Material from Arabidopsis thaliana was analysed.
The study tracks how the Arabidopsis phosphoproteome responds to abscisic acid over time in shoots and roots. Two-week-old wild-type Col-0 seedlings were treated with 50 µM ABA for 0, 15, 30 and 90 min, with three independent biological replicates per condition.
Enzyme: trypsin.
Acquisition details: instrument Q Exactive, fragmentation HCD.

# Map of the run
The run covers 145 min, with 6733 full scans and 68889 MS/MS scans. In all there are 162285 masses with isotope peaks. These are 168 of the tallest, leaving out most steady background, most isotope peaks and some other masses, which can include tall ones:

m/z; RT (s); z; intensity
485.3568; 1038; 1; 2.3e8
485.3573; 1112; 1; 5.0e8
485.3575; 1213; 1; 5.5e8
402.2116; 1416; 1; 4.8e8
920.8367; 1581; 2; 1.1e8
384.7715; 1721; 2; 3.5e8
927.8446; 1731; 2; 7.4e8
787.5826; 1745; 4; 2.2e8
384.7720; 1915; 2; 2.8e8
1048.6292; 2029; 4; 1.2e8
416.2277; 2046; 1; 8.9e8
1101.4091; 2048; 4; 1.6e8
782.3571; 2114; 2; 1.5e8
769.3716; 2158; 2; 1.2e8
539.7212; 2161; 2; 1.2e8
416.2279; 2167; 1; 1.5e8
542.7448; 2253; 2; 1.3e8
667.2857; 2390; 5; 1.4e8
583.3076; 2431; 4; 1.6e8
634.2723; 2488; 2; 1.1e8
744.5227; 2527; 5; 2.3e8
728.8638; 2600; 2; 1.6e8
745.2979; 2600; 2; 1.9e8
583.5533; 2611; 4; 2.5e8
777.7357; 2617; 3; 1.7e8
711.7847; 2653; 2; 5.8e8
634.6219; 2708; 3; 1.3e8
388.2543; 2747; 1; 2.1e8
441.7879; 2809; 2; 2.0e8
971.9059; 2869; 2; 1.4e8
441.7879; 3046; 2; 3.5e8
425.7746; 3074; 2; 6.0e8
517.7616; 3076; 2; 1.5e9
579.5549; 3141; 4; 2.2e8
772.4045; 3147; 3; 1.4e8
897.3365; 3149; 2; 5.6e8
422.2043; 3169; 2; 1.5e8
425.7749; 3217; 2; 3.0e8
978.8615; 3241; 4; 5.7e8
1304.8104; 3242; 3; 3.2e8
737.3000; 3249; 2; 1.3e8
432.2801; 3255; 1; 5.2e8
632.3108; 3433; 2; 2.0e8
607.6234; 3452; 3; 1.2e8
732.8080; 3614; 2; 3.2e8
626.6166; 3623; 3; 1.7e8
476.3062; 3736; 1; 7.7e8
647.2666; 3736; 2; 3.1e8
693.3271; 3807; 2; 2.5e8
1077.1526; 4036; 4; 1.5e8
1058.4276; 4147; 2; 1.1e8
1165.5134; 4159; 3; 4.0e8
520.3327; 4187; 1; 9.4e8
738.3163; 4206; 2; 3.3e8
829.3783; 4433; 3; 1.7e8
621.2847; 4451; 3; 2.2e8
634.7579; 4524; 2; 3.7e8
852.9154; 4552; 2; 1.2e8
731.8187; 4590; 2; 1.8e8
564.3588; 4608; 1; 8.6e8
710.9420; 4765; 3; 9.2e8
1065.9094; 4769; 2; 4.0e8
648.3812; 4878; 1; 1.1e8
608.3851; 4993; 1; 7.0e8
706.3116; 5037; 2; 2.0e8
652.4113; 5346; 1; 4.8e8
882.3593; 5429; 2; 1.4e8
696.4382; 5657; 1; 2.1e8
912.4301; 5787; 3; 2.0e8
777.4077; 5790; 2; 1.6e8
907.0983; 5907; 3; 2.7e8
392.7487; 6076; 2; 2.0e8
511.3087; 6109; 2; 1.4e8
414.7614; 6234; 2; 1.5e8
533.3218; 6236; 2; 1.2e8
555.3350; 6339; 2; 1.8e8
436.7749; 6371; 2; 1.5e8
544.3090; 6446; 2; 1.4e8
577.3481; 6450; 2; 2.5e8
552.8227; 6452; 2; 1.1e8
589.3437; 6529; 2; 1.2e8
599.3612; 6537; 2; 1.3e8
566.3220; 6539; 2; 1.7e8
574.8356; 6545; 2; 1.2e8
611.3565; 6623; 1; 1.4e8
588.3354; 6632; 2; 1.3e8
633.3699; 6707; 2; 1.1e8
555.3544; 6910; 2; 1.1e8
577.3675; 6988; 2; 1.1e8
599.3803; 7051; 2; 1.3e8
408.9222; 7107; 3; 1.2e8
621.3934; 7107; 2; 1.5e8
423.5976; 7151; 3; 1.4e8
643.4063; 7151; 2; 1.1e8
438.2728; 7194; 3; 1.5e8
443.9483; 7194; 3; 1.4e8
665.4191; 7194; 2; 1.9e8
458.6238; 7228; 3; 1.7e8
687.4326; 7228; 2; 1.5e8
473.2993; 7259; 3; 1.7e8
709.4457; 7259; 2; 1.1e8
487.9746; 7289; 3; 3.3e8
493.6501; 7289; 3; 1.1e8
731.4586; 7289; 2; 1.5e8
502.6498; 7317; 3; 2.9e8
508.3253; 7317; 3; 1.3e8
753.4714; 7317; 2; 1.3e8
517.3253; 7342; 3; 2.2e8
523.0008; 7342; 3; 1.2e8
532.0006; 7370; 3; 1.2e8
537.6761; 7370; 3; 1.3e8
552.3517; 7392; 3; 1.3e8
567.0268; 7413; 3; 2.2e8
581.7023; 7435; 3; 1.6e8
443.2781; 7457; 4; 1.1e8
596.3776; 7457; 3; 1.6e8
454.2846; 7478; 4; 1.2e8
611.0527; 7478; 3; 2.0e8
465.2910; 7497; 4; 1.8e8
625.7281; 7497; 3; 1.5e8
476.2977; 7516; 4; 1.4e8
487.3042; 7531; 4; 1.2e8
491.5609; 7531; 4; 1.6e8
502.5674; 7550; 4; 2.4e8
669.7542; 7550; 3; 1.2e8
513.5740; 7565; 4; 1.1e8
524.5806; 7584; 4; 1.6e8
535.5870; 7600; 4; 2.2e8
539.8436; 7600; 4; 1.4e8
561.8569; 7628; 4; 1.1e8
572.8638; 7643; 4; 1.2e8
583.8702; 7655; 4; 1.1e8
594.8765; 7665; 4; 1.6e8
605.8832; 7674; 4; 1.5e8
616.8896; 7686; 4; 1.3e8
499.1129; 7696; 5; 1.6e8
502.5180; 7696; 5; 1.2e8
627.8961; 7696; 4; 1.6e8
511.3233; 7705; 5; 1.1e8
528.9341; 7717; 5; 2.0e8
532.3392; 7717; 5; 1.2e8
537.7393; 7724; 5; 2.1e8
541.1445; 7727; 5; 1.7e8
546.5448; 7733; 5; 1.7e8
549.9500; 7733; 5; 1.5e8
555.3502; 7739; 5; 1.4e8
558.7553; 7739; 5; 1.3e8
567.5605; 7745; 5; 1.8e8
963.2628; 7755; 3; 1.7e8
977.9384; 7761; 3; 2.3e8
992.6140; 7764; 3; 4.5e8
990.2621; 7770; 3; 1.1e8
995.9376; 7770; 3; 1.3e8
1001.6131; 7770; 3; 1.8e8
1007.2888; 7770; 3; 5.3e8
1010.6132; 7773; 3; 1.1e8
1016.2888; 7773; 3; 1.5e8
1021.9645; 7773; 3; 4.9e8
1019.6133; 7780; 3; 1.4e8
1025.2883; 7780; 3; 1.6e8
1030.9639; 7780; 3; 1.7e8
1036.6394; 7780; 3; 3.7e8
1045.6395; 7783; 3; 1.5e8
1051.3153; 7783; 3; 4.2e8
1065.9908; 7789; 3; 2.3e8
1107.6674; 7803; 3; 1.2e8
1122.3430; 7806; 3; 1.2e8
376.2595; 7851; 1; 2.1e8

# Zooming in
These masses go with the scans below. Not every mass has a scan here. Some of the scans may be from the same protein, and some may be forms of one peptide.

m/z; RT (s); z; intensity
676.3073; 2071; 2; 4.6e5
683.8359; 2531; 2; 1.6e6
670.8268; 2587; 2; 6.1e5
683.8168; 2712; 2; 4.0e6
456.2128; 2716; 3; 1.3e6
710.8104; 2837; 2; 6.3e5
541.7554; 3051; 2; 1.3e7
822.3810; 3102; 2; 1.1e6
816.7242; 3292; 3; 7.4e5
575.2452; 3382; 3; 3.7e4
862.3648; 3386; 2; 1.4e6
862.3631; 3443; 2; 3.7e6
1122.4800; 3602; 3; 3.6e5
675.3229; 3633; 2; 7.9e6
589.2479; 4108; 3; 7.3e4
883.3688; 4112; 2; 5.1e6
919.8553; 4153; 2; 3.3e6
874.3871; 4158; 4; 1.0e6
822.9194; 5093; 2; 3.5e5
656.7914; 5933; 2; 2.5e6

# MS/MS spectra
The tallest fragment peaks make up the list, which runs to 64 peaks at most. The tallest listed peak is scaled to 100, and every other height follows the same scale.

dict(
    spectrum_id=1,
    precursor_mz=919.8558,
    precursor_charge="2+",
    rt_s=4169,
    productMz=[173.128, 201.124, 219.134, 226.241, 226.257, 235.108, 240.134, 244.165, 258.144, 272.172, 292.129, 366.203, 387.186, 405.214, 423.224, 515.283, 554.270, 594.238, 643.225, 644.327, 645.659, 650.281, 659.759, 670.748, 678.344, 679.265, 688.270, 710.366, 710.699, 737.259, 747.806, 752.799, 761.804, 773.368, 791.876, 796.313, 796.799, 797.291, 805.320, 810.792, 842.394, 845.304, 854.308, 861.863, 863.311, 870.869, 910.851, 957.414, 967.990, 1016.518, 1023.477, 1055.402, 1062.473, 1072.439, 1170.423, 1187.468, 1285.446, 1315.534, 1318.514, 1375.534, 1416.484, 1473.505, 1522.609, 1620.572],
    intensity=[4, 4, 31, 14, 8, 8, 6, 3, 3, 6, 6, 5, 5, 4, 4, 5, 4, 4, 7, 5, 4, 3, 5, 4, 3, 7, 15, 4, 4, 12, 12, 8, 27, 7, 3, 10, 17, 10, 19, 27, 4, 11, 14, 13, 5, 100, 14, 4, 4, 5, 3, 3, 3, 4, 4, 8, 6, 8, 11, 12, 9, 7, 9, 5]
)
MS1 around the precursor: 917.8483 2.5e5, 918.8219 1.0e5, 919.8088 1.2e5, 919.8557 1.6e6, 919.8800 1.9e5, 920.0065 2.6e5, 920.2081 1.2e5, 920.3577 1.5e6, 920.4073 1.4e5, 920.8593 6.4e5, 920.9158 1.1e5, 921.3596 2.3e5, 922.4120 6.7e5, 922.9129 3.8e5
Call: none found

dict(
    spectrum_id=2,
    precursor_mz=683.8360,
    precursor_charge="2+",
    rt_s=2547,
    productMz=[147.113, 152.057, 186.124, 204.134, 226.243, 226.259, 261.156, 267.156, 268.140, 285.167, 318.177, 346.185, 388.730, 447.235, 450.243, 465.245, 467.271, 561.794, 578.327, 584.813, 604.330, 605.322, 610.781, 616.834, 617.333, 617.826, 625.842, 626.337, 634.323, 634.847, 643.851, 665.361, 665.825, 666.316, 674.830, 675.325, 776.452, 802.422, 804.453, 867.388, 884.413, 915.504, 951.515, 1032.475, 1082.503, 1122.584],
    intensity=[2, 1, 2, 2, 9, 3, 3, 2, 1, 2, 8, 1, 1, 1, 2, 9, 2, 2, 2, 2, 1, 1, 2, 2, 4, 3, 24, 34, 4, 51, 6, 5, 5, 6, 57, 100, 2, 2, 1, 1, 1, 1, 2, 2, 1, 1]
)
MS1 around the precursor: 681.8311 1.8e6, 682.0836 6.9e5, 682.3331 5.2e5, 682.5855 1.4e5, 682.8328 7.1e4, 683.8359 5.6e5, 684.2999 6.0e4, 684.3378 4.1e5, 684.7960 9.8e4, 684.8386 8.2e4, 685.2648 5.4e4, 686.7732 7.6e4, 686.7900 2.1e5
Call: QRS[Phospho]IHSIFGGGK
Confidence: 99%
Also possible: n/a
Source protein: Reticulon-like protein B9 (RTNLB9, Q9LJQ5)
Peak labels:
ion	m/z
precursor-NH3++	675.33
precursor-H2O++	674.83
precursor-H3PO4++	634.85
y_5+	465.25
y_4+	318.18
y_7+	665.36
y_3+	261.16
y_8+	802.42
y_2+	204.13
b_11++	610.78
y_1+	147.11
b_4-H3PO4+	467.27
b_8-NH3+	1032.48
b_2+	285.17
y_6+	578.33
b_8-H3PO4+	951.52
y_2-H2O+	186.12
b_11-H3PO4++	561.79
b_2-H2O+	267.16
y_9+	915.50
b_7-H3PO4+	804.45
y_10+	1082.50
b_2-NH3+	268.14
b_7-H2O+	884.41
b_11-H3PO4+	1122.58
b_6-H3PO4++	346.19
b_5-H3PO4+	604.33

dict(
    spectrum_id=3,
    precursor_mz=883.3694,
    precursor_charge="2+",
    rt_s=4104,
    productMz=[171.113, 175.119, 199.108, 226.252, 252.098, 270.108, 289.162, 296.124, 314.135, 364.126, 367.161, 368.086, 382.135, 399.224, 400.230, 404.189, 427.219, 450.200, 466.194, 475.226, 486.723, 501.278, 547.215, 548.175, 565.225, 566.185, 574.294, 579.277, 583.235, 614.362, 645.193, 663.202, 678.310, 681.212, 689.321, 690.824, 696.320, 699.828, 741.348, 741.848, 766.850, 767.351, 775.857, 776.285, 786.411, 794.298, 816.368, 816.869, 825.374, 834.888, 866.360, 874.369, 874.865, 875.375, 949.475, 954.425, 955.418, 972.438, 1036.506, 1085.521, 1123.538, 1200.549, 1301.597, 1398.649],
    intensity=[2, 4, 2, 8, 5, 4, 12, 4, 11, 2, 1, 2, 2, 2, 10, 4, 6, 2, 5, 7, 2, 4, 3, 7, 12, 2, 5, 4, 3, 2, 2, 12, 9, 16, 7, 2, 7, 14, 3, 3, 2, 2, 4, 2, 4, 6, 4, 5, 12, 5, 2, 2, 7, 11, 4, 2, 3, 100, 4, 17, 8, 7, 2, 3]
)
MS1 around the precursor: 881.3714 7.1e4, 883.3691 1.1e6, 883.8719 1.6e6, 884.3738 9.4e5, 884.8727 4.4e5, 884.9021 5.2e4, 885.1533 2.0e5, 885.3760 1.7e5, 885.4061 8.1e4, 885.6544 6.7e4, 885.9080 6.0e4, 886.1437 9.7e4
Call: [Acetyl]-GST[Phospho]PTDLPGEDVADNR
Confidence: 90%
Also possible: [Acetyl]-GS[Phospho]TPTDLPGEDVADNR, 5%
The peaks do not settle the modification site.
Source protein: NADP-dependent malic enzyme 2 (NADP-ME2, Q9LYG3)
Peak labels under the best match:
ion	m/z
y_9+	972.44
y_10+	1085.52
b_6+	681.21
y_13++	699.83
b_6-H2O+	663.20
y_2+	289.16
internal PTD	314.14
y_4+	475.23
y_11+	1200.55
b_7-H3PO4+	696.32
b_5-H2O+	548.18
y_6+	689.32
internal PTDL	427.22
b_7+	794.30
y_5+	574.29
y_3+	404.19
internal PTD-H2O	296.12
b_3-H3PO4+	270.11
y_1+	175.12
b_6-H3PO4+	583.24
y_13+	1398.65
y_9-NH3+	955.42
y_14-H3PO4++ isotope	741.85
y_14-H3PO4++	741.35
y_12+	1301.60
b_5+	566.19
y_9-H2O+	954.43
precursor-H2O++	874.37
b_7-H2O+	776.29
y_13-H2O++	690.82
b_3+	368.09
internal PT	199.11
y_9++	486.72
internal VA	171.11
b_4-H3PO4+	367.16

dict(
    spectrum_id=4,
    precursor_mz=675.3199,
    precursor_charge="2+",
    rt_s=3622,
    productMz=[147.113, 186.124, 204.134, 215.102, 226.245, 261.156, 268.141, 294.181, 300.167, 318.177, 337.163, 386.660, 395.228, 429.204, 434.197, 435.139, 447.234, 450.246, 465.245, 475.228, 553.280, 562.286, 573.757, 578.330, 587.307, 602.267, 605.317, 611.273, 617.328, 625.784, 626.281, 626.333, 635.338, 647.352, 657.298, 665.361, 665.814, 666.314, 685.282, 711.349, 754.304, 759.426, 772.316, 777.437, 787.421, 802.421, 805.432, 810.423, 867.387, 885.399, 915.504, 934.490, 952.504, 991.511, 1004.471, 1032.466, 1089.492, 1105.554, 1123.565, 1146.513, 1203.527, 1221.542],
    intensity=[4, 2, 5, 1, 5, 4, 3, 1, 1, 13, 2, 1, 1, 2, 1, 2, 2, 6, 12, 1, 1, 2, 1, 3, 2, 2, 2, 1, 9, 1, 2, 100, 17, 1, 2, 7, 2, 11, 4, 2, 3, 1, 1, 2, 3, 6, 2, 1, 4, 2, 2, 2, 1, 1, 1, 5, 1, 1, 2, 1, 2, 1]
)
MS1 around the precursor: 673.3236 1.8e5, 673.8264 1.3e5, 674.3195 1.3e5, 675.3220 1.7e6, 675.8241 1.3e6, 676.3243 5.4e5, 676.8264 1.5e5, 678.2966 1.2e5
Compared with scan 2, this peptide measures about 17.03 Da lighter. The peaks in common include that scan's y_2+, y_3+, y_4+, y_5+, y_6+, y_7+, y_8+ and y_9+. Moved by the same mass, divided by the ion's charge: that scan's b_2+ to 268.14, b_11++ to 602.27.
Call: [Gln->pyro-Glu]-QRS[Phospho]IHSIFGGGK
Confidence: 99%
Also possible: n/a
Source protein: Reticulon-like protein B9 (RTNLB9, Q9LJQ5)
Peak labels:
ion	m/z
precursor-H3PO4++	626.33
y_4+	318.18
y_5+	465.25
precursor-H2O++	666.31
y_7+	665.36
b_4-H3PO4+	450.25
y_8+	802.42
y_2+	204.13
b_8+	1032.47
y_3+	261.16
b_5+	685.28
b_7-H2O+	867.39
y_1+	147.11
b_2+	268.14
b_6-H2O+	754.30
b_7-H3PO4+	787.42
y_6+	578.33
b_7+	885.40
b_5-H3PO4+	587.31
b_8-H3PO4+	934.49
y_2-H2O+	186.12
b_3+	435.14
b_11+	1203.53
b_11++	602.27
b_3-H3PO4+	337.16
y_9+	915.50
b_10++	573.76
b_11-H3PO4+	1105.55
b_6++	386.66
y_7-H2O+	647.35
b_10+	1146.51
b_9+	1089.49
b_11-H3PO4++	553.28
b_6+	772.32
y_4-H2O+	300.17
b_9-H3PO4+	991.51
a_8+	1004.47
b_7-H2O++	434.20

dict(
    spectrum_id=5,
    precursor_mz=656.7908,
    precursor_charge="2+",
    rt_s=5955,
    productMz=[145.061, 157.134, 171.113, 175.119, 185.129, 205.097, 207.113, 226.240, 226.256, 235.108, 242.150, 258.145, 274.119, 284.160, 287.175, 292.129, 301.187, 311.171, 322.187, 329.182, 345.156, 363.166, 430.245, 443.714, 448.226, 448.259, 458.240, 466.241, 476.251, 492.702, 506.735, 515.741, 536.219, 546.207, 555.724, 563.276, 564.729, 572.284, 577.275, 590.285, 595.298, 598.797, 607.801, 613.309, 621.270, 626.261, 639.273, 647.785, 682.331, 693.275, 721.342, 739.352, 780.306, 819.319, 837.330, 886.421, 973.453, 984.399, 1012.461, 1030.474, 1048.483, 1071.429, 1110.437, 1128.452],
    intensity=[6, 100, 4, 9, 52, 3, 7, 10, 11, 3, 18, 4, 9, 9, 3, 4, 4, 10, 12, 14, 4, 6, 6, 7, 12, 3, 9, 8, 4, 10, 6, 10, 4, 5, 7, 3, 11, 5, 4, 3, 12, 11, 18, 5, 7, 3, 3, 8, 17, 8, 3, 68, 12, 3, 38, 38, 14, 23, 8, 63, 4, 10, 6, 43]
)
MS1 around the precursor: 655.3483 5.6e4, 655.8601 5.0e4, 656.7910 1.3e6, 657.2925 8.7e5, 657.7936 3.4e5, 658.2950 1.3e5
Call: ALGSFGSFGS[Phospho]FR
Confidence: 98%
Also possible: n/a
Source protein: Probable aquaporin PIP2-4 (PIP2-4, Q9FF53)
Peak labels:
ion	m/z
a_2+	157.13
y_7-H3PO4+	739.35
y_10-H3PO4+	1030.47
b_2+	185.13
y_10+	1128.45
y_8-H3PO4+	886.42
y_7+	837.33
y_8+	984.40
precursor-H3PO4++	607.80
b_3+	242.15
y_6-H3PO4+	682.33
b_4+	329.18
y_9-H3PO4+	973.45
y_6+	780.31
y_5-H3PO4+	595.30
y_4-H3PO4+	448.23
y_2+	322.19
y_10++	564.73
y_10-H3PO4++	515.74
y_9+	1071.43
b_4-H2O+	311.17
y_8++	492.70
y_1+	175.12
internal GSF-H2O	274.12
b_5-H2O+	458.24
y_5+	693.28
precursor-H2O++	647.79
internal SF-CO	207.11
y_10-H2O++	555.72
y_11++	621.27
y_8-H3PO4++	443.71
internal GS	145.06
y_10-H2O+	1110.44
y_11-H3PO4++	572.28
y_4+	546.21
a_4+	301.19
internal GSF	292.13
y_9++	536.22
b_5+	476.25
internal LGS	258.15
internal LG	171.11
internal SF	235.11
internal FG	205.10
y_7-H2O+	819.32

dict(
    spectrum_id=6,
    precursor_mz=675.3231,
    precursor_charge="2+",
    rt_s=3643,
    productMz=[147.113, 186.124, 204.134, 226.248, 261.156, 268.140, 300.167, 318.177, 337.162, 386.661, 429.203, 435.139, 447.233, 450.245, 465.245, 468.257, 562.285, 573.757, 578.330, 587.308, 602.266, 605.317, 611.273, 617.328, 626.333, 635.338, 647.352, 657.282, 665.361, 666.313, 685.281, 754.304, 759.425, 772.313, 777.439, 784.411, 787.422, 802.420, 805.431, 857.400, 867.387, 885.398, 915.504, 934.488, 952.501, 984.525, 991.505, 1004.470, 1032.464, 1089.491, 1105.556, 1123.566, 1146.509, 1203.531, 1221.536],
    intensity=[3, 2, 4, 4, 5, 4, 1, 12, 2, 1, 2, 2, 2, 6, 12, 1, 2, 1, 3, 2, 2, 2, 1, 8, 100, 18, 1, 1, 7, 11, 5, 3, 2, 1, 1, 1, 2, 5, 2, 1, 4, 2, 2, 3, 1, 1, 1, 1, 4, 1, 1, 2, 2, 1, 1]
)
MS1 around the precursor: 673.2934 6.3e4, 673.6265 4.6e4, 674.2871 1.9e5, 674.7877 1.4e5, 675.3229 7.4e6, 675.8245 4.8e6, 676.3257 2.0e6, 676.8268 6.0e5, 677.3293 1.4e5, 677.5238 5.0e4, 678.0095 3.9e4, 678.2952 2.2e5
The same precursor as scan 4 and at about the same time. The peaks in common include that scan's y_2+, y_3+, y_4+, y_5+, y_6+, y_7+, y_8+ and y_9+.
Call: [Gln->pyro-Glu]-QRS[Phospho]IHSIFGGGK
Confidence: 99%
Also possible: n/a
Source protein: Reticulon-like protein B9 (RTNLB9, Q9LJQ5)
Peak labels:
ion	m/z
precursor-H3PO4++	626.33
y_4+	318.18
y_5+	465.25
precursor-H2O++	666.31
y_7+	665.36
b_4-H3PO4+	450.25
y_8+	802.42
b_5+	685.28
y_3+	261.16
b_7-H2O+	867.39
y_2+	204.13
b_8+	1032.46
b_2+	268.14
b_6-H2O+	754.30
y_1+	147.11
b_8-H3PO4+	934.49
y_6+	578.33
b_3-H3PO4+	337.16
y_2-H2O+	186.12
b_7-H3PO4+	787.42
b_7+	885.40
b_11++	602.27
y_9+	915.50
b_5-H3PO4+	587.31
b_3+	435.14
b_10+	1146.51
b_6++	386.66
b_9+	1089.49
y_7-H2O+	647.35
a_5+	657.28
a_7+	857.40
b_11+	1203.53
y_4-H2O+	300.17
y_8-H2O+	784.41
b_6+	772.31
b_11-H3PO4+	1105.56
y_10-H3PO4+	984.53
a_8+	1004.47
b_9-H3PO4+	991.51
b_10++	573.76

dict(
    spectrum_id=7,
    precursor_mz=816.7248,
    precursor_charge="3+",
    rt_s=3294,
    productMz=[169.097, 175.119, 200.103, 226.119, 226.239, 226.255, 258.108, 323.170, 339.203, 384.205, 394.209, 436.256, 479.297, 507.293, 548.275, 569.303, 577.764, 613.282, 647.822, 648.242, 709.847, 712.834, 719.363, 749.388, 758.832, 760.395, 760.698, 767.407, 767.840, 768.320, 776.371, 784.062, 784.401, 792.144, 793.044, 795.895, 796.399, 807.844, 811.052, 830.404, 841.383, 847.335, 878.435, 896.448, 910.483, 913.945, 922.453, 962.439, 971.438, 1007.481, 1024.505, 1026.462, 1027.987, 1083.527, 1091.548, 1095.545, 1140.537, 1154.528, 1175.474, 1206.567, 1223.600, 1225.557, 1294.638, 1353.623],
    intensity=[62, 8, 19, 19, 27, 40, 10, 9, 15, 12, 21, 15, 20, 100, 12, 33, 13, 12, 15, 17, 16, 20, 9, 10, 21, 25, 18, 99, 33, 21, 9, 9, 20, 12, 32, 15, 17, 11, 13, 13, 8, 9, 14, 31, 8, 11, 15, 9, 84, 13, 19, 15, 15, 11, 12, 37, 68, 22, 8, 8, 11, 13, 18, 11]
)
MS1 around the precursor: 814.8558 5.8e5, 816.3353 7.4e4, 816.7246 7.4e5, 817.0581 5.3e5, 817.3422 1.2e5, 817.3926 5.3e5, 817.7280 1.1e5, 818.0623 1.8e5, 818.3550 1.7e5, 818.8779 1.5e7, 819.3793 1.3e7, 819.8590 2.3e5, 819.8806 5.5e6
Call: APPQIPSS[Phospho]PAQAQAQEPTPTSHK
Confidence: 95%
Also possible: n/a
Source protein: hypothetical protein (AT9943_LOCUS9500, A0A7G2EDV5)
Peak labels:
ion	m/z
b_5+	507.29
y_7+	767.41
y_18++	971.44
y_21++	1140.54
b_2+	169.10
y_10+	1095.55
y_5+	569.30
y_22+++	793.04
y_8+	896.45
b_8-H3PO4+	760.40
b_11+	1154.53
b_4+	394.21
a_5+	479.30
precursor-H3PO4+++ isotope	784.40
internal AQ	200.10
y_9+	1024.51
internal PQ	226.12
y_21+++	760.70
y_12+	1294.64
y_15++ isotope	796.40
internal PSS[Phospho]PAQ	648.24
internal PPQI	436.26
y_19++	1027.99
y_18-H3PO4++	922.45
b_10+	1026.46
internal PQI	339.20
y_12++	647.82
y_15++	795.90
y_8-H2O+	878.44
y_9-NH3+	1007.48
y_16-H3PO4++	830.40
b_12+	1225.56
precursor-NH3+++	811.05
y_7++	384.21
y_10++	548.28
y_21-H3PO4++	1091.55
y_11+	1223.60
b_13+	1353.62
internal QE	258.11
y_7-H2O+	749.39
precursor-H3PO4+++	784.06
y_18-H2O++	962.44
internal PPQ	323.17
y_11-NH3+	1206.57

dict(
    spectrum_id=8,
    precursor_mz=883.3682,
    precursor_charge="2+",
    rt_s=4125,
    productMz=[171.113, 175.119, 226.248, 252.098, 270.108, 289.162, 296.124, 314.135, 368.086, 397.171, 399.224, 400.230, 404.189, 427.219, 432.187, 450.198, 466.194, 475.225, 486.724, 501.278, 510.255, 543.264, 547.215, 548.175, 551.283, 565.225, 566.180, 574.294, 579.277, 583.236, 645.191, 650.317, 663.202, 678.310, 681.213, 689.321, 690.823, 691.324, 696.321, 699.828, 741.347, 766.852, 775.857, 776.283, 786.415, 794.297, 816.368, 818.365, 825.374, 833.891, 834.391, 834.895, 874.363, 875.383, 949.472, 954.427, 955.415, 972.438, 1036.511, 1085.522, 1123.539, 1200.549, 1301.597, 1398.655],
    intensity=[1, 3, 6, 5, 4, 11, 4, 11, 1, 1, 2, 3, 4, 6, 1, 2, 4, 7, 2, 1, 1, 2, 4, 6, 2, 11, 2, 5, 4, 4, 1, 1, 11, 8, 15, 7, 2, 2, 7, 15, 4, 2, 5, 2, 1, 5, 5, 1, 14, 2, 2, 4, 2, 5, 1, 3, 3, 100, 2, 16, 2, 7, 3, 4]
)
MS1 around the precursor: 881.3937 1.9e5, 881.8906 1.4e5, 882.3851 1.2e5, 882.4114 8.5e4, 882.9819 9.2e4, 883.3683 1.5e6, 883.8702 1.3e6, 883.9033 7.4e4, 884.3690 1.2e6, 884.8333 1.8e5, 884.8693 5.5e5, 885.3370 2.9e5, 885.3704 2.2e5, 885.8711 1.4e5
Same precursor as scan 3 and at about the same time. Recurring here: scan 3's y_6+, y_9+, y_9++, y_10+, y_11+, y_12+, y_13+ and y_13++.
Call: [Acetyl]-GST[Phospho]PTDLPGEDVADNR
Confidence: 90%
Also possible: [Acetyl]-GS[Phospho]TPTDLPGEDVADNR, 5%
The peaks do not settle the modification site.
Source protein: NADP-dependent malic enzyme 2 (NADP-ME2, Q9LYG3)
Peak labels under the best match:
ion	m/z
y_9+	972.44
y_10+	1085.52
y_13++	699.83
b_6+	681.21
b_6-H2O+	663.20
internal PTD	314.14
y_2+	289.16
y_4+	475.23
y_11+	1200.55
y_6+	689.32
b_7-H3PO4+	696.32
b_5-H2O+	548.18
internal PTDL	427.22
y_8+	875.38
b_7+	794.30
y_5+	574.29
y_3+	404.19
b_6-H3PO4+	583.24
b_3-H3PO4+	270.11
y_14-H3PO4++	741.35
internal PTD-H2O	296.12
y_13+	1398.66
y_1+	175.12
y_9-NH3+	955.42
y_12+	1301.60
y_9-H2O+	954.43
precursor-H2O++	874.36
y_13-H2O++ isotope	691.32
y_9++	486.72
b_5+	566.18
y_13-H2O++	690.82
y_10++	543.26
b_7-H2O+	776.28
y_7+	818.37
b_3+	368.09
internal VA	171.11

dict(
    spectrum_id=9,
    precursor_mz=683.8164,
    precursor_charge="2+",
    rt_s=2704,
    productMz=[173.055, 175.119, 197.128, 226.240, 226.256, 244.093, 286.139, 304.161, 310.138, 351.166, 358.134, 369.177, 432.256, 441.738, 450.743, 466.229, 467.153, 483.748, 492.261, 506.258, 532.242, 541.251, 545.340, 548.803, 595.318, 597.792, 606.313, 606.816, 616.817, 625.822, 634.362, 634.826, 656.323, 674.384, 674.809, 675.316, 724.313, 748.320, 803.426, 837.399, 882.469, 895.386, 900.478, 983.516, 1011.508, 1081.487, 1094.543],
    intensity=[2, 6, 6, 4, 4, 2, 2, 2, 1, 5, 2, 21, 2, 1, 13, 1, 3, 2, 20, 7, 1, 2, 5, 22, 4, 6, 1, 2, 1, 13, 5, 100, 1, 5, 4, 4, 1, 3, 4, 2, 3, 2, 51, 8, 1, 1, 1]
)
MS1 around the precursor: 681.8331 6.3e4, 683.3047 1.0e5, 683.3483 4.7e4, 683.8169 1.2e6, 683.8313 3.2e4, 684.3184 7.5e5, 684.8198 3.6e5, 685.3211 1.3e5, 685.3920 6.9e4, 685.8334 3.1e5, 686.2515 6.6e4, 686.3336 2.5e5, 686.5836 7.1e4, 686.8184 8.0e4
Call: GDLT[Phospho]PEELKER
Confidence: 99%
Also possible: n/a
Source protein: Hsp70-Hsp90 organizing protein 1 (HOP1, Q9LNB6) (or a close relative)
Peak labels:
ion	m/z
precursor-H3PO4++	634.83
y_7+	900.48
y_9-H3PO4++	548.80
b_4-H3PO4+	369.18
y_8-H3PO4++	492.26
y_7++	450.74
y_8-H3PO4+	983.52
y_9++	597.79
y_1+	175.12
y_4+	545.34
y_5+	674.38
precursor-H2O++ isotope	675.32
y_6+	803.43
precursor-H2O++	674.81
b_4+	467.15
y_7-H2O+	882.47
y_2+	304.16
b_3+	286.14
y_3+	432.26
b_2+	173.06
y_10-H3PO4++ isotope	606.82
y_8++	541.25
b_8-H3PO4+	837.40
y_10-H3PO4++	606.31
b_7-H3PO4+	724.31
y_8+	1081.49
b_9++	532.24
b_5-H3PO4+	466.23
b_10-H3PO4+	1094.54
y_7-H2O++	441.74

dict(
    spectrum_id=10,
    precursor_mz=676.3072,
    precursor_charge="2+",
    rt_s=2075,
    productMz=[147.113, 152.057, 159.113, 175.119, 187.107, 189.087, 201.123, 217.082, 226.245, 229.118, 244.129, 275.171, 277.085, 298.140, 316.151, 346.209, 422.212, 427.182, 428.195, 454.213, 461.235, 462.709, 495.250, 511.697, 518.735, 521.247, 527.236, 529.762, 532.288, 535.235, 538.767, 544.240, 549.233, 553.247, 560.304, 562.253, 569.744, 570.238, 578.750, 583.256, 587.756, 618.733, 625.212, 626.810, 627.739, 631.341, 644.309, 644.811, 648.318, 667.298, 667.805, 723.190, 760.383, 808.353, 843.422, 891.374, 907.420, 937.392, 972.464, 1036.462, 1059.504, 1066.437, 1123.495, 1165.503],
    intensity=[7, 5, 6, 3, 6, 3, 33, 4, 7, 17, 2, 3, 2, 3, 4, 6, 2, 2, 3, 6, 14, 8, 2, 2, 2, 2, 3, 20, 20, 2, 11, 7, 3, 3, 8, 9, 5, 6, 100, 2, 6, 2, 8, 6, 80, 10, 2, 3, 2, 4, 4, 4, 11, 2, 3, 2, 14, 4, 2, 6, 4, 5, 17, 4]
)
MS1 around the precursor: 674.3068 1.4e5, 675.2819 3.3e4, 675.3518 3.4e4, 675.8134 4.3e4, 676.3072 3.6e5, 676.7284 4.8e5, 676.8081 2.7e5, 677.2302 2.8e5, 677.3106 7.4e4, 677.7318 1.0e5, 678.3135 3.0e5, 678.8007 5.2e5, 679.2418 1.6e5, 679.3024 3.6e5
Call: DLSEM[Oxidation]EAVDAQK
Confidence: 99%
Also possible: n/a
Source protein: Stress-response A/B barrel domain-containing protein UP3 (UP3, Q9SIP1)
Peak labels:
ion	m/z
a_2+	201.12
y_10+	1123.50
b_2+	229.12
y_8+	907.42
y_4+	461.24
y_7+	760.38
y_6+	631.34
y_10++	562.25
y_5+	560.30
y_1+	147.11
y_9+	1036.46
y_8++	454.21
y_3+	346.21
precursor-H2O++ isotope	667.81
precursor-H2O++	667.30
b_3+	316.15
b_3-H2O+	298.14
y_10-H2O++	553.25
y_8-CH4SO+	843.42
y_2+	275.17
precursor-CH4SO++ isotope	644.81
b_8+	891.37
b_4-H2O+	427.18
y_9++	518.74
precursor-CH4SO++	644.31
y_9-CH4SO+	972.46
y_8-CH4SO++	422.21

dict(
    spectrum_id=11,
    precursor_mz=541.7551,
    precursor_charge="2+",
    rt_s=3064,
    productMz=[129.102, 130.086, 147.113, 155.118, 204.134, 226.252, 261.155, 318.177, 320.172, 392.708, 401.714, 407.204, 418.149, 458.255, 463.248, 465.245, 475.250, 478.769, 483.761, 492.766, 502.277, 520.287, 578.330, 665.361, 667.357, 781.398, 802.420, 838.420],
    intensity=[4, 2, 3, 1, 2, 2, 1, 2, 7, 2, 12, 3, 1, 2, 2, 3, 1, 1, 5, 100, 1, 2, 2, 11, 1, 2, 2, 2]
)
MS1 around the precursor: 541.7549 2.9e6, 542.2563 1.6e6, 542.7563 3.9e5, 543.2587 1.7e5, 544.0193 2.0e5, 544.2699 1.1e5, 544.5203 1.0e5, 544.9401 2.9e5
Against scan 2, the neutral mass is about 284.16 Da lighter. Shared peaks include scan 2's y_1+, y_2+, y_3+, y_4+, y_5+, y_6+, y_7+ and y_8+.
Call: S[Phospho]IHSIFGGGK
Confidence: 99%
Also possible: n/a
Source protein: Reticulon-like protein B9 (RTNLB9, Q9LJQ5)
Peak labels:
ion	m/z
precursor-H3PO4++	492.77
y_8++	401.71
y_7+	665.36
b_3-H3PO4+	320.17
y_1-H2O+	129.10
y_1+	147.11
y_5+	465.25
b_4-H3PO4+	407.20
y_4+	318.18
b_9-H3PO4+	838.42
y_8+	802.42
y_6+	578.33
y_2+	204.13
y_9++	458.26
y_8-H2O++	392.71
y_1-NH3+	130.09
b_8-H3PO4+	781.40
b_5-H3PO4+	520.29
b_6-H3PO4+	667.36
y_3+	261.16
b_3+	418.15

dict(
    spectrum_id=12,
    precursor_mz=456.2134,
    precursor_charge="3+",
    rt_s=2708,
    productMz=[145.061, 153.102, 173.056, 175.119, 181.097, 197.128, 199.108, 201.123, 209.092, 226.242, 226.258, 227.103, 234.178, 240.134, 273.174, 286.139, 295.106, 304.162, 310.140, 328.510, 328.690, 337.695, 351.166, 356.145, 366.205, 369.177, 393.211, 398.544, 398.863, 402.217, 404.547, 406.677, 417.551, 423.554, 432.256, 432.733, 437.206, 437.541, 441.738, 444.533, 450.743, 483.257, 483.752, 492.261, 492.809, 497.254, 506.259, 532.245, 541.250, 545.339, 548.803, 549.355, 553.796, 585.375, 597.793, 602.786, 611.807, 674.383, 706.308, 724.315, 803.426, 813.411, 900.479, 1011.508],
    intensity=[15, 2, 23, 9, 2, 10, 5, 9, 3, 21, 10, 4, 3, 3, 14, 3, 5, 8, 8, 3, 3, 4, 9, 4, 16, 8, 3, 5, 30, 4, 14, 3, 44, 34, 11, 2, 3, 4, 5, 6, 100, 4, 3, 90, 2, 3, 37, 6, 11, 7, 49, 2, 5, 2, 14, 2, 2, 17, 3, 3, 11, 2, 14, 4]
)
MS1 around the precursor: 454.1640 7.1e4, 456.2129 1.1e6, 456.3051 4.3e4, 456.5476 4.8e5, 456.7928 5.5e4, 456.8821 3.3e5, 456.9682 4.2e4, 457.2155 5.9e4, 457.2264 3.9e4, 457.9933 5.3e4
The same neutral mass as scan 9, in a different charge state and at about the same time. The peaks in common include that scan's y_3+, y_4+, y_5+, y_6+, y_7+, y_7++, y_8++ and y_9++.
Call: GDLT[Phospho]PEELKER
Confidence: 99%
Also possible: n/a
Source protein: Hsp70-Hsp90 organizing protein 1 (HOP1, Q9LNB6) (or a close relative)
Peak labels:
ion	m/z
y_7++	450.74
y_8-H3PO4++	492.26
y_9-H3PO4++	548.80
precursor-H3PO4+++	423.55
y_9+++	398.86
b_2+	173.06
y_5+	674.38
a_2+	145.06
y_4++	273.17
y_7+	900.48
y_9++	597.79
y_8++	541.25
y_3+	432.26
y_6+	803.43
y_1+	175.12
b_4-H3PO4+	369.18
y_2+	304.16
y_4+	545.34
internal LT[Phospho]	295.11
internal PE-CO	199.11
y_7-H2O++	441.74
y_10+++ isotope	437.54
y_6++	402.22
internal PE	227.10
internal PEE	356.15
y_5++	337.70
y_5-H2O++	328.69
y_10+++	437.21
b_3+	286.14
y_6-H2O++	393.21
internal PE-H2O	209.09
b_7-H3PO4+	724.32

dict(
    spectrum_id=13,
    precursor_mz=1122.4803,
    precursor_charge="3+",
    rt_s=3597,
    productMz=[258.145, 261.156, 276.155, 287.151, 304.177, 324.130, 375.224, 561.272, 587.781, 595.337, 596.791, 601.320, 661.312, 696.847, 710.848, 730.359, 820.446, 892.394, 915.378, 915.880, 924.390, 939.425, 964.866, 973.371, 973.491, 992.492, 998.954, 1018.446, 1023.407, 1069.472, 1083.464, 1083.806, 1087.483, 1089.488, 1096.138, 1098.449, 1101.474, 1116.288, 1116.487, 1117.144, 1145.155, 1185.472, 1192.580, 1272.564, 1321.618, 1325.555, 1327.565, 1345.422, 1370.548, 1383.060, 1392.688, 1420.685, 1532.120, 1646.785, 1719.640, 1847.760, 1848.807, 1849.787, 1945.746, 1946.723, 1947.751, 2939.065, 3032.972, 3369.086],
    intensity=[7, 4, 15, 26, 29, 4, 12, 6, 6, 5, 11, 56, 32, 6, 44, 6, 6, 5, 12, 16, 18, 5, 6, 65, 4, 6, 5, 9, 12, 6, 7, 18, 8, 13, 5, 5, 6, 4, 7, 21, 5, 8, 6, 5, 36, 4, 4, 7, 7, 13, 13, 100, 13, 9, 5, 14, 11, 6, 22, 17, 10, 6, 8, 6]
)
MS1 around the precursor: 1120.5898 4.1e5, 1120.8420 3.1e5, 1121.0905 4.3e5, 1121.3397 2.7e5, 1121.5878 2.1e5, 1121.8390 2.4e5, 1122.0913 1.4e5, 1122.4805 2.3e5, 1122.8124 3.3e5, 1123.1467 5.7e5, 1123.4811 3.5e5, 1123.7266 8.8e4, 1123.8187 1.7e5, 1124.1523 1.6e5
Call: FRPPPPQGDEAEVPESDM[Oxidation]GQSSS[Phospho]NEPEVEK
Confidence: 45%
Also possible: FRPPPPQGDEAEVPESDM[Oxidation]GQSS[Phospho]SNEPEVEK, 40%; FRPPPPQGDEAEVPESDM[Oxidation]GQS[Phospho]SSNEPEVEK, 15%
The peaks do not settle the modification site.
Source protein: Hsp70-Hsp90 organizing protein 1 (HOP1, Q9LNB6)
Peak labels under the best match:
ion	m/z
b_13+	1420.69
y_17++	973.37
y_5+	601.32
b_13++	710.85
b_12+	1321.62
b_12++	661.31
b_2+	304.18
b_2-NH3+	287.15
y_17+	1945.75
y_17-H3PO4++	924.39
y_2+	276.16
y_17-H3PO4+	1847.76
a_13+	1392.69
b_25++	1383.06
y_3+	375.22
b_11++	596.79
b_19-NH3++	1018.45
b_15+	1646.79
y_10-H3PO4+	1087.48
y_10+	1185.47
y_12+	1370.55
y_2-H2O+	258.15
b_11-H2O++	587.78
b_10++	561.27
b_11+	1192.58
y_17-NH3++	964.87
b_7+	820.45
b_9+	992.49
y_6+	730.36
y_12-H3PO4+	1272.56
y_15+	1719.64
b_5+	595.34

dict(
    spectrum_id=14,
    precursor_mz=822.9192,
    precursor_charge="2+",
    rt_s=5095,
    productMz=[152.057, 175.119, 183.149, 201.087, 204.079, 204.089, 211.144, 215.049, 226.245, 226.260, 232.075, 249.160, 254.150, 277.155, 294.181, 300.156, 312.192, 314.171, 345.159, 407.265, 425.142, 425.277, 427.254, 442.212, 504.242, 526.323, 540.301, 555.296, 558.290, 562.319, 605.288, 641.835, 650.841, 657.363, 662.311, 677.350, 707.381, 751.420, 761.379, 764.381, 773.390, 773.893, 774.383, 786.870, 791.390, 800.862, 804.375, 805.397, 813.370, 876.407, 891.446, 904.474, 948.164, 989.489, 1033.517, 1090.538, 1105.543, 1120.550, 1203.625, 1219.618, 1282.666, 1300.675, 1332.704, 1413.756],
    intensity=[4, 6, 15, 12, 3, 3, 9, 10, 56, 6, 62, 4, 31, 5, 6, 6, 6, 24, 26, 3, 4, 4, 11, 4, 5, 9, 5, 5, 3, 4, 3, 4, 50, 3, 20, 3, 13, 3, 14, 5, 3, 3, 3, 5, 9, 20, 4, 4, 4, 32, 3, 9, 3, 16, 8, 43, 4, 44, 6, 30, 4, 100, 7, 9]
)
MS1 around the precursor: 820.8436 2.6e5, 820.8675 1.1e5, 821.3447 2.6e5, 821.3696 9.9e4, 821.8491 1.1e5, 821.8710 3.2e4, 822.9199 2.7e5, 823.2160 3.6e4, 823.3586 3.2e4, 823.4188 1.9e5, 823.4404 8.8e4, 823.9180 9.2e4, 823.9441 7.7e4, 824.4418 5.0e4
Call: AC[Carbamidomethyl]LPITIDVGTNNEK
Confidence: 99%
Also possible: n/a
Source protein: NADP-dependent malic enzyme 2 (NADP-ME2, Q9LYG3) (or a close relative)
Peak labels:
ion	m/z
y_12+	1300.68
b_2+	232.08
y_12++	650.84
y_10+	1090.54
y_8+	876.41
b_3+	345.16
y_6+	662.31
y_9+	989.49
internal LP-CO	183.15
y_7+	761.38
y_13++	707.38
y_13+	1413.76
internal LP	211.14
y_11+	1203.63
internal PIT	312.19
internal PIT-H2O	294.18
internal PITID	540.30
b_5+	555.30
y_4+	504.24
b_4+	442.21
y_12-H2O+	1282.67
internal LPIT	425.28
y_12-H2O++	641.84
y_5+	605.29
b_7-H2O+	751.42
a_2+	204.08

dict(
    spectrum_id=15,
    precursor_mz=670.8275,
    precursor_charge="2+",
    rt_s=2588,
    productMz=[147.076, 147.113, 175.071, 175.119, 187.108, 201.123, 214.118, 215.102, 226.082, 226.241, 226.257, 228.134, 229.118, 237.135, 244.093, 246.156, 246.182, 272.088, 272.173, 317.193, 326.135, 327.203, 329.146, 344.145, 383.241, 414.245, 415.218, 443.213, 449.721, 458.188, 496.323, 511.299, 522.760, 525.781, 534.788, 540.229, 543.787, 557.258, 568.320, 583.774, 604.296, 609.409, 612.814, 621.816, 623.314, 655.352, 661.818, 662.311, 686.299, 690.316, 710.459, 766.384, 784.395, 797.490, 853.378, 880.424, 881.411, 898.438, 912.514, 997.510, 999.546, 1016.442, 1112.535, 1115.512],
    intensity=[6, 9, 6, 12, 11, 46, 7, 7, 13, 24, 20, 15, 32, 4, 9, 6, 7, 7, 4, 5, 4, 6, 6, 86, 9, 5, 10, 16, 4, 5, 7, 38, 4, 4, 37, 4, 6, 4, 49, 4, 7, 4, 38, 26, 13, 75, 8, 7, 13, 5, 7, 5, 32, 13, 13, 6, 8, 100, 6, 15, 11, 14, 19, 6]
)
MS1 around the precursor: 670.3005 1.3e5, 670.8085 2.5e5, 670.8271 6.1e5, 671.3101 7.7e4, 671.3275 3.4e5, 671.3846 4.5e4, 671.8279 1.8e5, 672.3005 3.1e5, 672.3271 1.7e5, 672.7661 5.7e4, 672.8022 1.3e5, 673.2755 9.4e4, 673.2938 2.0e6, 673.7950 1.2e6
Call: DLDVNESGPPAAR
Confidence: 99%
Also possible: n/a
Source protein: Probable aquaporin PIP2-4 (PIP2-4, Q9FF53)
Peak labels:
ion	m/z
y_9+	898.44
b_3+	344.15
y_7+	655.35
y_6+	568.32
a_2+	201.12
y_5+	511.30
b_2+	229.12
y_8+	784.40
y_11+	1112.54
b_4+	443.21
y_10+	997.51
b_6+	686.30
internal NE-H2O	226.08
y_1+	175.12
internal DV-CO	187.11
a_4+	415.22
internal NE	244.09
precursor-H2O++	661.82
y_9-NH3+	881.41
internal VN	214.12
precursor-NH3++	662.31
internal DV	215.10
y_2+	246.16
y_9-H2O+	880.42
internal DVN	329.15
y_4+	414.25
internal DVNE	458.19
y_8-H2O+	766.38
y_3+	317.19
b_5-NH3+	540.23
b_5+	557.26
y_9++	449.72
b_3-H2O+	326.14

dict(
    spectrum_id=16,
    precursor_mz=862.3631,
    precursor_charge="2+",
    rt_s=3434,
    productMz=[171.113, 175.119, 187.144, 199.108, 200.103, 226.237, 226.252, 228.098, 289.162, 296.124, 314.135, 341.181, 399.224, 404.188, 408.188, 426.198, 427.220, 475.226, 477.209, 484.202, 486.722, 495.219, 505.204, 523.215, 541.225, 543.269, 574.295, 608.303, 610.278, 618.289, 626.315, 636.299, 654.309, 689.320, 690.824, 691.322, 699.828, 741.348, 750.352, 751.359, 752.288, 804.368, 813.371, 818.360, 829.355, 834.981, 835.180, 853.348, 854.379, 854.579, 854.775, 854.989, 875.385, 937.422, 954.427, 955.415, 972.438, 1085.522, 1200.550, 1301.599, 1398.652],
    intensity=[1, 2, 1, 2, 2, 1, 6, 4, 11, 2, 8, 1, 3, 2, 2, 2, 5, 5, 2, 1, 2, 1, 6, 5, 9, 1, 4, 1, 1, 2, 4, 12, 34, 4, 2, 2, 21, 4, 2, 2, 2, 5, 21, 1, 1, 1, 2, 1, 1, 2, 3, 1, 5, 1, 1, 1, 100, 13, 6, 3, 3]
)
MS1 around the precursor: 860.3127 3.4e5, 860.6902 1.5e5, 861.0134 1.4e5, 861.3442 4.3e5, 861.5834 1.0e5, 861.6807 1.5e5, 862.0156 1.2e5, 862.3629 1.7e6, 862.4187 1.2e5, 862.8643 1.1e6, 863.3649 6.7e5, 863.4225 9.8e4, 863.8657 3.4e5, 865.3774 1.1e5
Compared with scan 8, the neutral mass is about 42.01 Da lighter. The peaks in common include that scan's y_9+, y_9++, y_10+, y_10++, y_11+, y_12+, y_13+ and y_13++. Moved by the same mass: that scan's b_7+ to 752.29.
Call: GST[Phospho]PTDLPGEDVADNR
Confidence: 75%
Also possible: GS[Phospho]TPTDLPGEDVADNR, 20%
The peaks do not settle the modification site.
Source protein: NADP-dependent malic enzyme 2 (NADP-ME2, Q9LYG3)
Peak labels under the best match:
ion	m/z
y_9+	972.44
b_7-H3PO4+	654.31
y_13++	699.83
precursor-H3PO4++	813.37
y_10+	1085.52
y_2+	289.16
b_6-H3PO4+	541.23
internal PTD	314.14
y_11+	1200.55
y_8+	875.39
y_4+	475.23
internal PTDL	427.22
b_3-H3PO4+	228.10
y_14-H3PO4++	741.35
y_5+	574.30
y_6+	689.32
y_13+	1398.65
y_12+	1301.60
y_3+	404.19
y_9++	486.72
b_5-H3PO4+	426.20
y_13-NH3++	691.32
y_13-H2O++	690.82
b_8-H3PO4+	751.36
y_1+	175.12
internal PTD-H2O	296.12
b_7+	752.29
internal PT	199.11
y_9-NH3+	955.42
y_9-H2O+	954.43
y_7+	818.36
internal VA	171.11
b_10-H3PO4+	937.42
y_10++	543.27

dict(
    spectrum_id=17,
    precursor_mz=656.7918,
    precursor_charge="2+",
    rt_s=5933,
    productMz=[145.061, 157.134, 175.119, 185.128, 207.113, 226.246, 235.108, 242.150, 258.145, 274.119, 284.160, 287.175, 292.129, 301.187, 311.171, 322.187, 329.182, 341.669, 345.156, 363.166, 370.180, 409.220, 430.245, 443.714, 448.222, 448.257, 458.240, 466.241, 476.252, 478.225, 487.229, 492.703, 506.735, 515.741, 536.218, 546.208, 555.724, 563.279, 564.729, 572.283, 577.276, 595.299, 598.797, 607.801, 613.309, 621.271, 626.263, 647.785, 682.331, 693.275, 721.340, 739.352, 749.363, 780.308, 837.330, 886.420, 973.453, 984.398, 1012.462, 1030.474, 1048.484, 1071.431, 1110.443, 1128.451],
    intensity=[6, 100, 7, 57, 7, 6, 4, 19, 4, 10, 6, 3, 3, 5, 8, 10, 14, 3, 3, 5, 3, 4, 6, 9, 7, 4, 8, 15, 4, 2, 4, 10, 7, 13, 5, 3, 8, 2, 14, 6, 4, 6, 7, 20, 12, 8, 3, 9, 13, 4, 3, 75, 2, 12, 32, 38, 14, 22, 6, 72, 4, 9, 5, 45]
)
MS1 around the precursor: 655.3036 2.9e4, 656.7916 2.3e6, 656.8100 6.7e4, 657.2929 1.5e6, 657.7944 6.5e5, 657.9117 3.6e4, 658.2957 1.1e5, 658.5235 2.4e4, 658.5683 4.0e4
Same precursor as scan 5 and at about the same time. A modification may sit on another residue here, which would move the fragments between the two sites. Recurring here: scan 5's y_7+, y_8+, y_8++, y_9+, y_9++, y_10+, y_10++ and y_11++.
Call: ALGSFGS[Phospho]FGSFR
Confidence: 90%
Also possible: ALGSFGSFGS[Phospho]FR, 5%
The peaks do not settle the modification site.
Source protein: Probable aquaporin PIP2-4 (PIP2-4, Q9FF53)
Peak labels under the best match:
ion	m/z
a_2+	157.13
y_7-H3PO4+	739.35
y_10-H3PO4+	1030.47
b_2+	185.13
y_10+	1128.45
y_8-H3PO4+	886.42
y_7+	837.33
y_8+	984.40
precursor-H3PO4++	607.80
b_3+	242.15
y_4+	466.24
b_4+	329.18
y_10++	564.73
y_9-H3PO4+	973.45
y_10-H3PO4++	515.74
y_6-H3PO4+	682.33
y_5+	613.31
y_6+	780.31
y_8++	492.70
internal GSF-H2O	274.12
y_2+	322.19
precursor-H2O++	647.79
y_8-H3PO4++	443.71
y_9+	1071.43
y_11++	621.27
y_10-H2O++	555.72
b_5-H2O+	458.24
b_4-H2O+	311.17
y_1+	175.12
internal SF-CO	207.11
y_5-H2O+	595.30
y_11-H3PO4++	572.28
internal GS	145.06
y_9++	536.22
y_10-H2O+	1110.44
a_4+	301.19
y_9-H3PO4++	487.23
b_5+	476.25
a_5+	448.26
internal SF	235.11
internal LGS	258.15
y_3+	409.22
internal GSF	292.13
y_7-H3PO4++	370.18
y_6-H3PO4++	341.67
b_8-H3PO4+	749.36

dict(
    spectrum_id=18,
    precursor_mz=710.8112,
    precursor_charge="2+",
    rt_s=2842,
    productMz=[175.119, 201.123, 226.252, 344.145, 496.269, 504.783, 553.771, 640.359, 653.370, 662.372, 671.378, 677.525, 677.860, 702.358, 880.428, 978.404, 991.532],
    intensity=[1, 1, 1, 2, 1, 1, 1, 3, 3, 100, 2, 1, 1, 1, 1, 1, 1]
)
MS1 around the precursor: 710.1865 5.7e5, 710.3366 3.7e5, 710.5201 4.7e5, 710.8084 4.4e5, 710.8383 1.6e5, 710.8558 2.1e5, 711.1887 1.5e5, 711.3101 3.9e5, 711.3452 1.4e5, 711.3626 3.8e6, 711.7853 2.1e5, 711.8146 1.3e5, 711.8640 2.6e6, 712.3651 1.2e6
Against scan 15, this peptide measures about 79.97 Da heavier. The peaks in common include that scan's b_3+ and y_1+. Moved by the same mass: scan 15's y_9+ to 978.40.
Call: DLDVNES[Phospho]GPPAAR
Confidence: 90%
Also possible: n/a
Source protein: Probable aquaporin PIP2-4 (PIP2-4, Q9FF53)
Peak labels:
ion	m/z
b_3+	344.15
y_1+	175.12
y_9-H3PO4+	880.43
y_9+	978.40
a_2+	201.12

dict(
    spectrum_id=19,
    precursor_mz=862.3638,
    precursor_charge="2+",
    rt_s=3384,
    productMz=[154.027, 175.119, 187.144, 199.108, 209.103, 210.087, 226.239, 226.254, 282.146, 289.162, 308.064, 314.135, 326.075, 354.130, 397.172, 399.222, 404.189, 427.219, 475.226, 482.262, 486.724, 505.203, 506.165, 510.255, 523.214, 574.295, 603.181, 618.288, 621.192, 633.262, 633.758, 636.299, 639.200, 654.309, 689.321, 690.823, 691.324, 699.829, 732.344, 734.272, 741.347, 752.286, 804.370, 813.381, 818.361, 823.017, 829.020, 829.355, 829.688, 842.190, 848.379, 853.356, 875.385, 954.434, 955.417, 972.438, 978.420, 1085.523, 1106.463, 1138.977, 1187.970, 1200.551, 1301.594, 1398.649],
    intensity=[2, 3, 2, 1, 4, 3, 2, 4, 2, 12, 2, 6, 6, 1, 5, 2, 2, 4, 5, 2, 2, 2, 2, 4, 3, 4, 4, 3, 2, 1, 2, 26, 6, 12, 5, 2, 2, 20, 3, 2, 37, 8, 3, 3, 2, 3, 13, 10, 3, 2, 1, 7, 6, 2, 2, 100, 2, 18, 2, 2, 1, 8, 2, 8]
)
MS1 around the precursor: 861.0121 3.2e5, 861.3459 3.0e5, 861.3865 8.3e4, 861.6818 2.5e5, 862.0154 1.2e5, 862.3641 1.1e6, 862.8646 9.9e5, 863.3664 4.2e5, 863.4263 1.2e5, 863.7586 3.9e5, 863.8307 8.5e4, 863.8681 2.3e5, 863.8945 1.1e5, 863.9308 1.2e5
Compared with scan 8, this peptide measures about 42.01 Da lighter. Shared peaks include scan 8's y_8+, y_9+, y_9++, y_10+, y_11+, y_12+, y_13+ and y_13++. Shifted by that mass: that scan's b_3+ to 326.08, b_6+ to 639.20, b_7+ to 752.29.
Call: GST[Phospho]PTDLPGEDVADNR
Confidence: 95%
Also possible: n/a
Source protein: NADP-dependent malic enzyme 2 (NADP-ME2, Q9LYG3)
Peak labels:
ion	m/z
y_9+	972.44
y_14-H3PO4++	741.35
y_13++	699.83
y_10+	1085.52
b_7-H3PO4+	654.31
y_2+	289.16
b_7+	752.29
y_13+	1398.65
y_11+	1200.55
precursor-H2O++	853.36
b_6+	639.20
b_3+	326.08
y_8+	875.39
internal PTD	314.14
y_4+	475.23
y_6+	689.32
y_5+	574.30
internal PTDL	427.22
precursor-H3PO4++	813.38
y_1+	175.12
b_7-H2O+	734.27
y_12+	1301.59
y_7+	818.36
b_3-H2O+	308.06
y_3+	404.19
y_9-NH3+	955.42
y_9-H2O+	954.43
y_9++	486.72
b_5-H2O+	506.17
y_13-H2O++ isotope	691.32
b_6-H2O+	621.19
y_13-H2O++	690.82
internal PT	199.11

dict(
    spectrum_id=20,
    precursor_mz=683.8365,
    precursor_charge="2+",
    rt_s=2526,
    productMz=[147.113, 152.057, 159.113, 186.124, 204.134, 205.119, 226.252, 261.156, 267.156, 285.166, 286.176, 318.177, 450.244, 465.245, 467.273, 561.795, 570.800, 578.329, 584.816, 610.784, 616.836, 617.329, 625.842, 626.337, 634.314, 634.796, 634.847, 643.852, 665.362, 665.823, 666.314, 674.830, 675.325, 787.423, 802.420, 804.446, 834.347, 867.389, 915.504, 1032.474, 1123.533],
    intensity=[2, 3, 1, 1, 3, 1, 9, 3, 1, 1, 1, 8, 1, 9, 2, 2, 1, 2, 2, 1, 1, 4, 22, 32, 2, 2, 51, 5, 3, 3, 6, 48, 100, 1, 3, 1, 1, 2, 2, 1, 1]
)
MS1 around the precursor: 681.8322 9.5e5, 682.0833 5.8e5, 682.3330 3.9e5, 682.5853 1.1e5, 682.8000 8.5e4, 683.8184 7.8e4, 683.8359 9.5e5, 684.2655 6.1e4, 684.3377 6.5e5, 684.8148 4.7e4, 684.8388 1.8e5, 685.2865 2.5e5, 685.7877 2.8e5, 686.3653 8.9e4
Same precursor as scan 2 and at about the same time. The peaks in common include that scan's y_2+, y_3+, y_4+, y_5+, y_6+, y_7+, y_8+ and y_9+.
Call: QRS[Phospho]IHSIFGGGK
Confidence: 99%
Also possible: n/a
Source protein: Reticulon-like protein B9 (RTNLB9, Q9LJQ5)
Peak labels:
ion	m/z
precursor-NH3++	675.33
precursor-H3PO4++	634.85
precursor-H2O++	674.83
y_5+	465.25
y_4+	318.18
y_7+	665.36
y_3+	261.16
y_2+	204.13
y_8+	802.42
b_4-H3PO4+	467.27
y_6+	578.33
y_1+	147.11
b_11-H3PO4++	561.80
y_9+	915.50
b_11++	610.78
b_7-H3PO4+	804.45
b_2+	285.17
y_2-H2O+	186.12
b_8-NH3+	1032.47
b_2-H2O+	267.16

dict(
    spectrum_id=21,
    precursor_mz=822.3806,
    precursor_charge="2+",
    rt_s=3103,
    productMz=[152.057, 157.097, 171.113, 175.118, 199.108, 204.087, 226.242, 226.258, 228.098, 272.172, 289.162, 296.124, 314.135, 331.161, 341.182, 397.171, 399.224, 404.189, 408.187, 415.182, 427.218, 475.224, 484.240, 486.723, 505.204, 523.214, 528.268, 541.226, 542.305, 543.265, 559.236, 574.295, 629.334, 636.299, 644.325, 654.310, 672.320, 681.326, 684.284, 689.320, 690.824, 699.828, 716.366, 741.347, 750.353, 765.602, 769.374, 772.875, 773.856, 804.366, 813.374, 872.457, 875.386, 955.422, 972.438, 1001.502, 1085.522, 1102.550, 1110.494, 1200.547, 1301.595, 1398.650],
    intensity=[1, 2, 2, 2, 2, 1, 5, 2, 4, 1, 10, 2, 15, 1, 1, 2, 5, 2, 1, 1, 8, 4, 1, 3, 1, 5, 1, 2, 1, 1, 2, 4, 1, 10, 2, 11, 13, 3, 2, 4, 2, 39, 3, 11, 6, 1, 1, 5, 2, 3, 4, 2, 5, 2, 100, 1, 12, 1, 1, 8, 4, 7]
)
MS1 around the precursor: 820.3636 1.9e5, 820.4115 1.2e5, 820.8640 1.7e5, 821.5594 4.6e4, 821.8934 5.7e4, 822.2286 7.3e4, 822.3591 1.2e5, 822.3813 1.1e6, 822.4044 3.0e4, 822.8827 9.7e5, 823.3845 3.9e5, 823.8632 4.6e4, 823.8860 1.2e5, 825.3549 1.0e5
Against scan 19, the neutral mass is about 79.97 Da lighter. The peaks in common include that scan's y_8+, y_9+, y_9++, y_10+, y_11+, y_12+, y_13+ and y_13++. Moved by the same mass: scan 19's b_6+ to 559.24, b_7+ to 672.32.
Call: GSTPTDLPGEDVADNR
Confidence: 99%
Also possible: n/a
Source protein: NADP-dependent malic enzyme 2 (NADP-ME2, Q9LYG3)
Peak labels:
ion	m/z
y_9+	972.44
y_13++	699.83
internal PTD	314.14
b_7+	672.32
y_10+	1085.52
y_14-H2O++	741.35
b_7-H2O+	654.31
y_2+	289.16
internal PTDL	427.22
y_11+	1200.55
y_13+	1398.65
y_14++	750.35
y_8+	875.39
y_5+	574.30
precursor-H2O++	813.37
y_4+	475.22
y_12+	1301.60
y_6+	689.32
b_3-H2O+	228.10
y_9++	486.72
internal VA	171.11
internal TP	199.11
b_6-H2O+	541.23
y_13-H2O++	690.82
internal PTD-H2O	296.12
y_1+	175.12
y_3+	404.19
b_6+	559.24
a_7+	644.33
internal TPTD	415.18
y_10++	543.27
b_8+	769.37

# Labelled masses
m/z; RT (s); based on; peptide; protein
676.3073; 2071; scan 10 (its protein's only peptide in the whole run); DLSEM[Oxidation]EAVDAQK; UP3 (rests on one peptide)
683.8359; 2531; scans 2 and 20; QRS[Phospho]IHSIFGGGK; RTNLB9
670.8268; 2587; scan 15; DLDVNESGPPAAR; PIP2-4
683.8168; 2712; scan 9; GDLT[Phospho]PEELKER; HOP1 (or a close relative)
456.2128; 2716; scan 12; GDLT[Phospho]PEELKER; HOP1 (or a close relative)
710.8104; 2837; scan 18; DLDVNES[Phospho]GPPAAR; PIP2-4
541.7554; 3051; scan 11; S[Phospho]IHSIFGGGK; RTNLB9
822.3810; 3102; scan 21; GSTPTDLPGEDVADNR; NADP-ME2
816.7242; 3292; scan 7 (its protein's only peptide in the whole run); APPQIPSS[Phospho]PAQAQAQEPTPTSHK; hypothetical protein (A0A7G2EDV5) (rests on one peptide)
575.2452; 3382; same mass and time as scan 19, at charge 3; GST[Phospho]PTDLPGEDVADNR; NADP-ME2
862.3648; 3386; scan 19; GST[Phospho]PTDLPGEDVADNR; NADP-ME2
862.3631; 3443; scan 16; GST[Phospho]PTDLPGEDVADNR (site uncertain); NADP-ME2
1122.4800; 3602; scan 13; FRPPPPQGDEAEVPESDM[Oxidation]GQSSS[Phospho]NEPEVEK (site uncertain); HOP1
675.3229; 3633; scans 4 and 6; [Gln->pyro-Glu]-QRS[Phospho]IHSIFGGGK; RTNLB9
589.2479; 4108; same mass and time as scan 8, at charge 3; [Acetyl]-GST[Phospho]PTDLPGEDVADNR (site uncertain); NADP-ME2
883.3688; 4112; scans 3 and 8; [Acetyl]-GST[Phospho]PTDLPGEDVADNR (site uncertain); NADP-ME2
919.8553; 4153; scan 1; not assigned; -
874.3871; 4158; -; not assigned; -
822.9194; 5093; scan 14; AC[Carbamidomethyl]LPITIDVGTNNEK; NADP-ME2 (or a close relative)
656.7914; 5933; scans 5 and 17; ALGSFGSFGS[Phospho]FR; PIP2-4

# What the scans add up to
- Scans 2, 4, 6, 11 and 20: 2 peptides of Reticulon-like protein B9 (RTNLB9, Q9LJQ5). These scans cover residues 27-38 of its 225 residues.
- Scans 3, 8, 14, 16, 19 and 21: 2 peptides of NADP-dependent malic enzyme 2 (NADP-ME2, Q9LYG3). These scans cover residues 2-17 and 221-235 of its 588 residues. 1 of the peptides could also come from a close relative.
- Scans 5, 15, 17 and 18: 2 peptides of Probable aquaporin PIP2-4 (PIP2-4, Q9FF53). These scans cover residues 4-16 and 277-288 of its 291 residues.
- Scans 9, 12 and 13: 2 peptides of Hsp70-Hsp90 organizing protein 1 (HOP1, Q9LNB6). These scans cover residues 190-219 and 504-514 of its 572 residues. 1 of the peptides could also come from a close relative.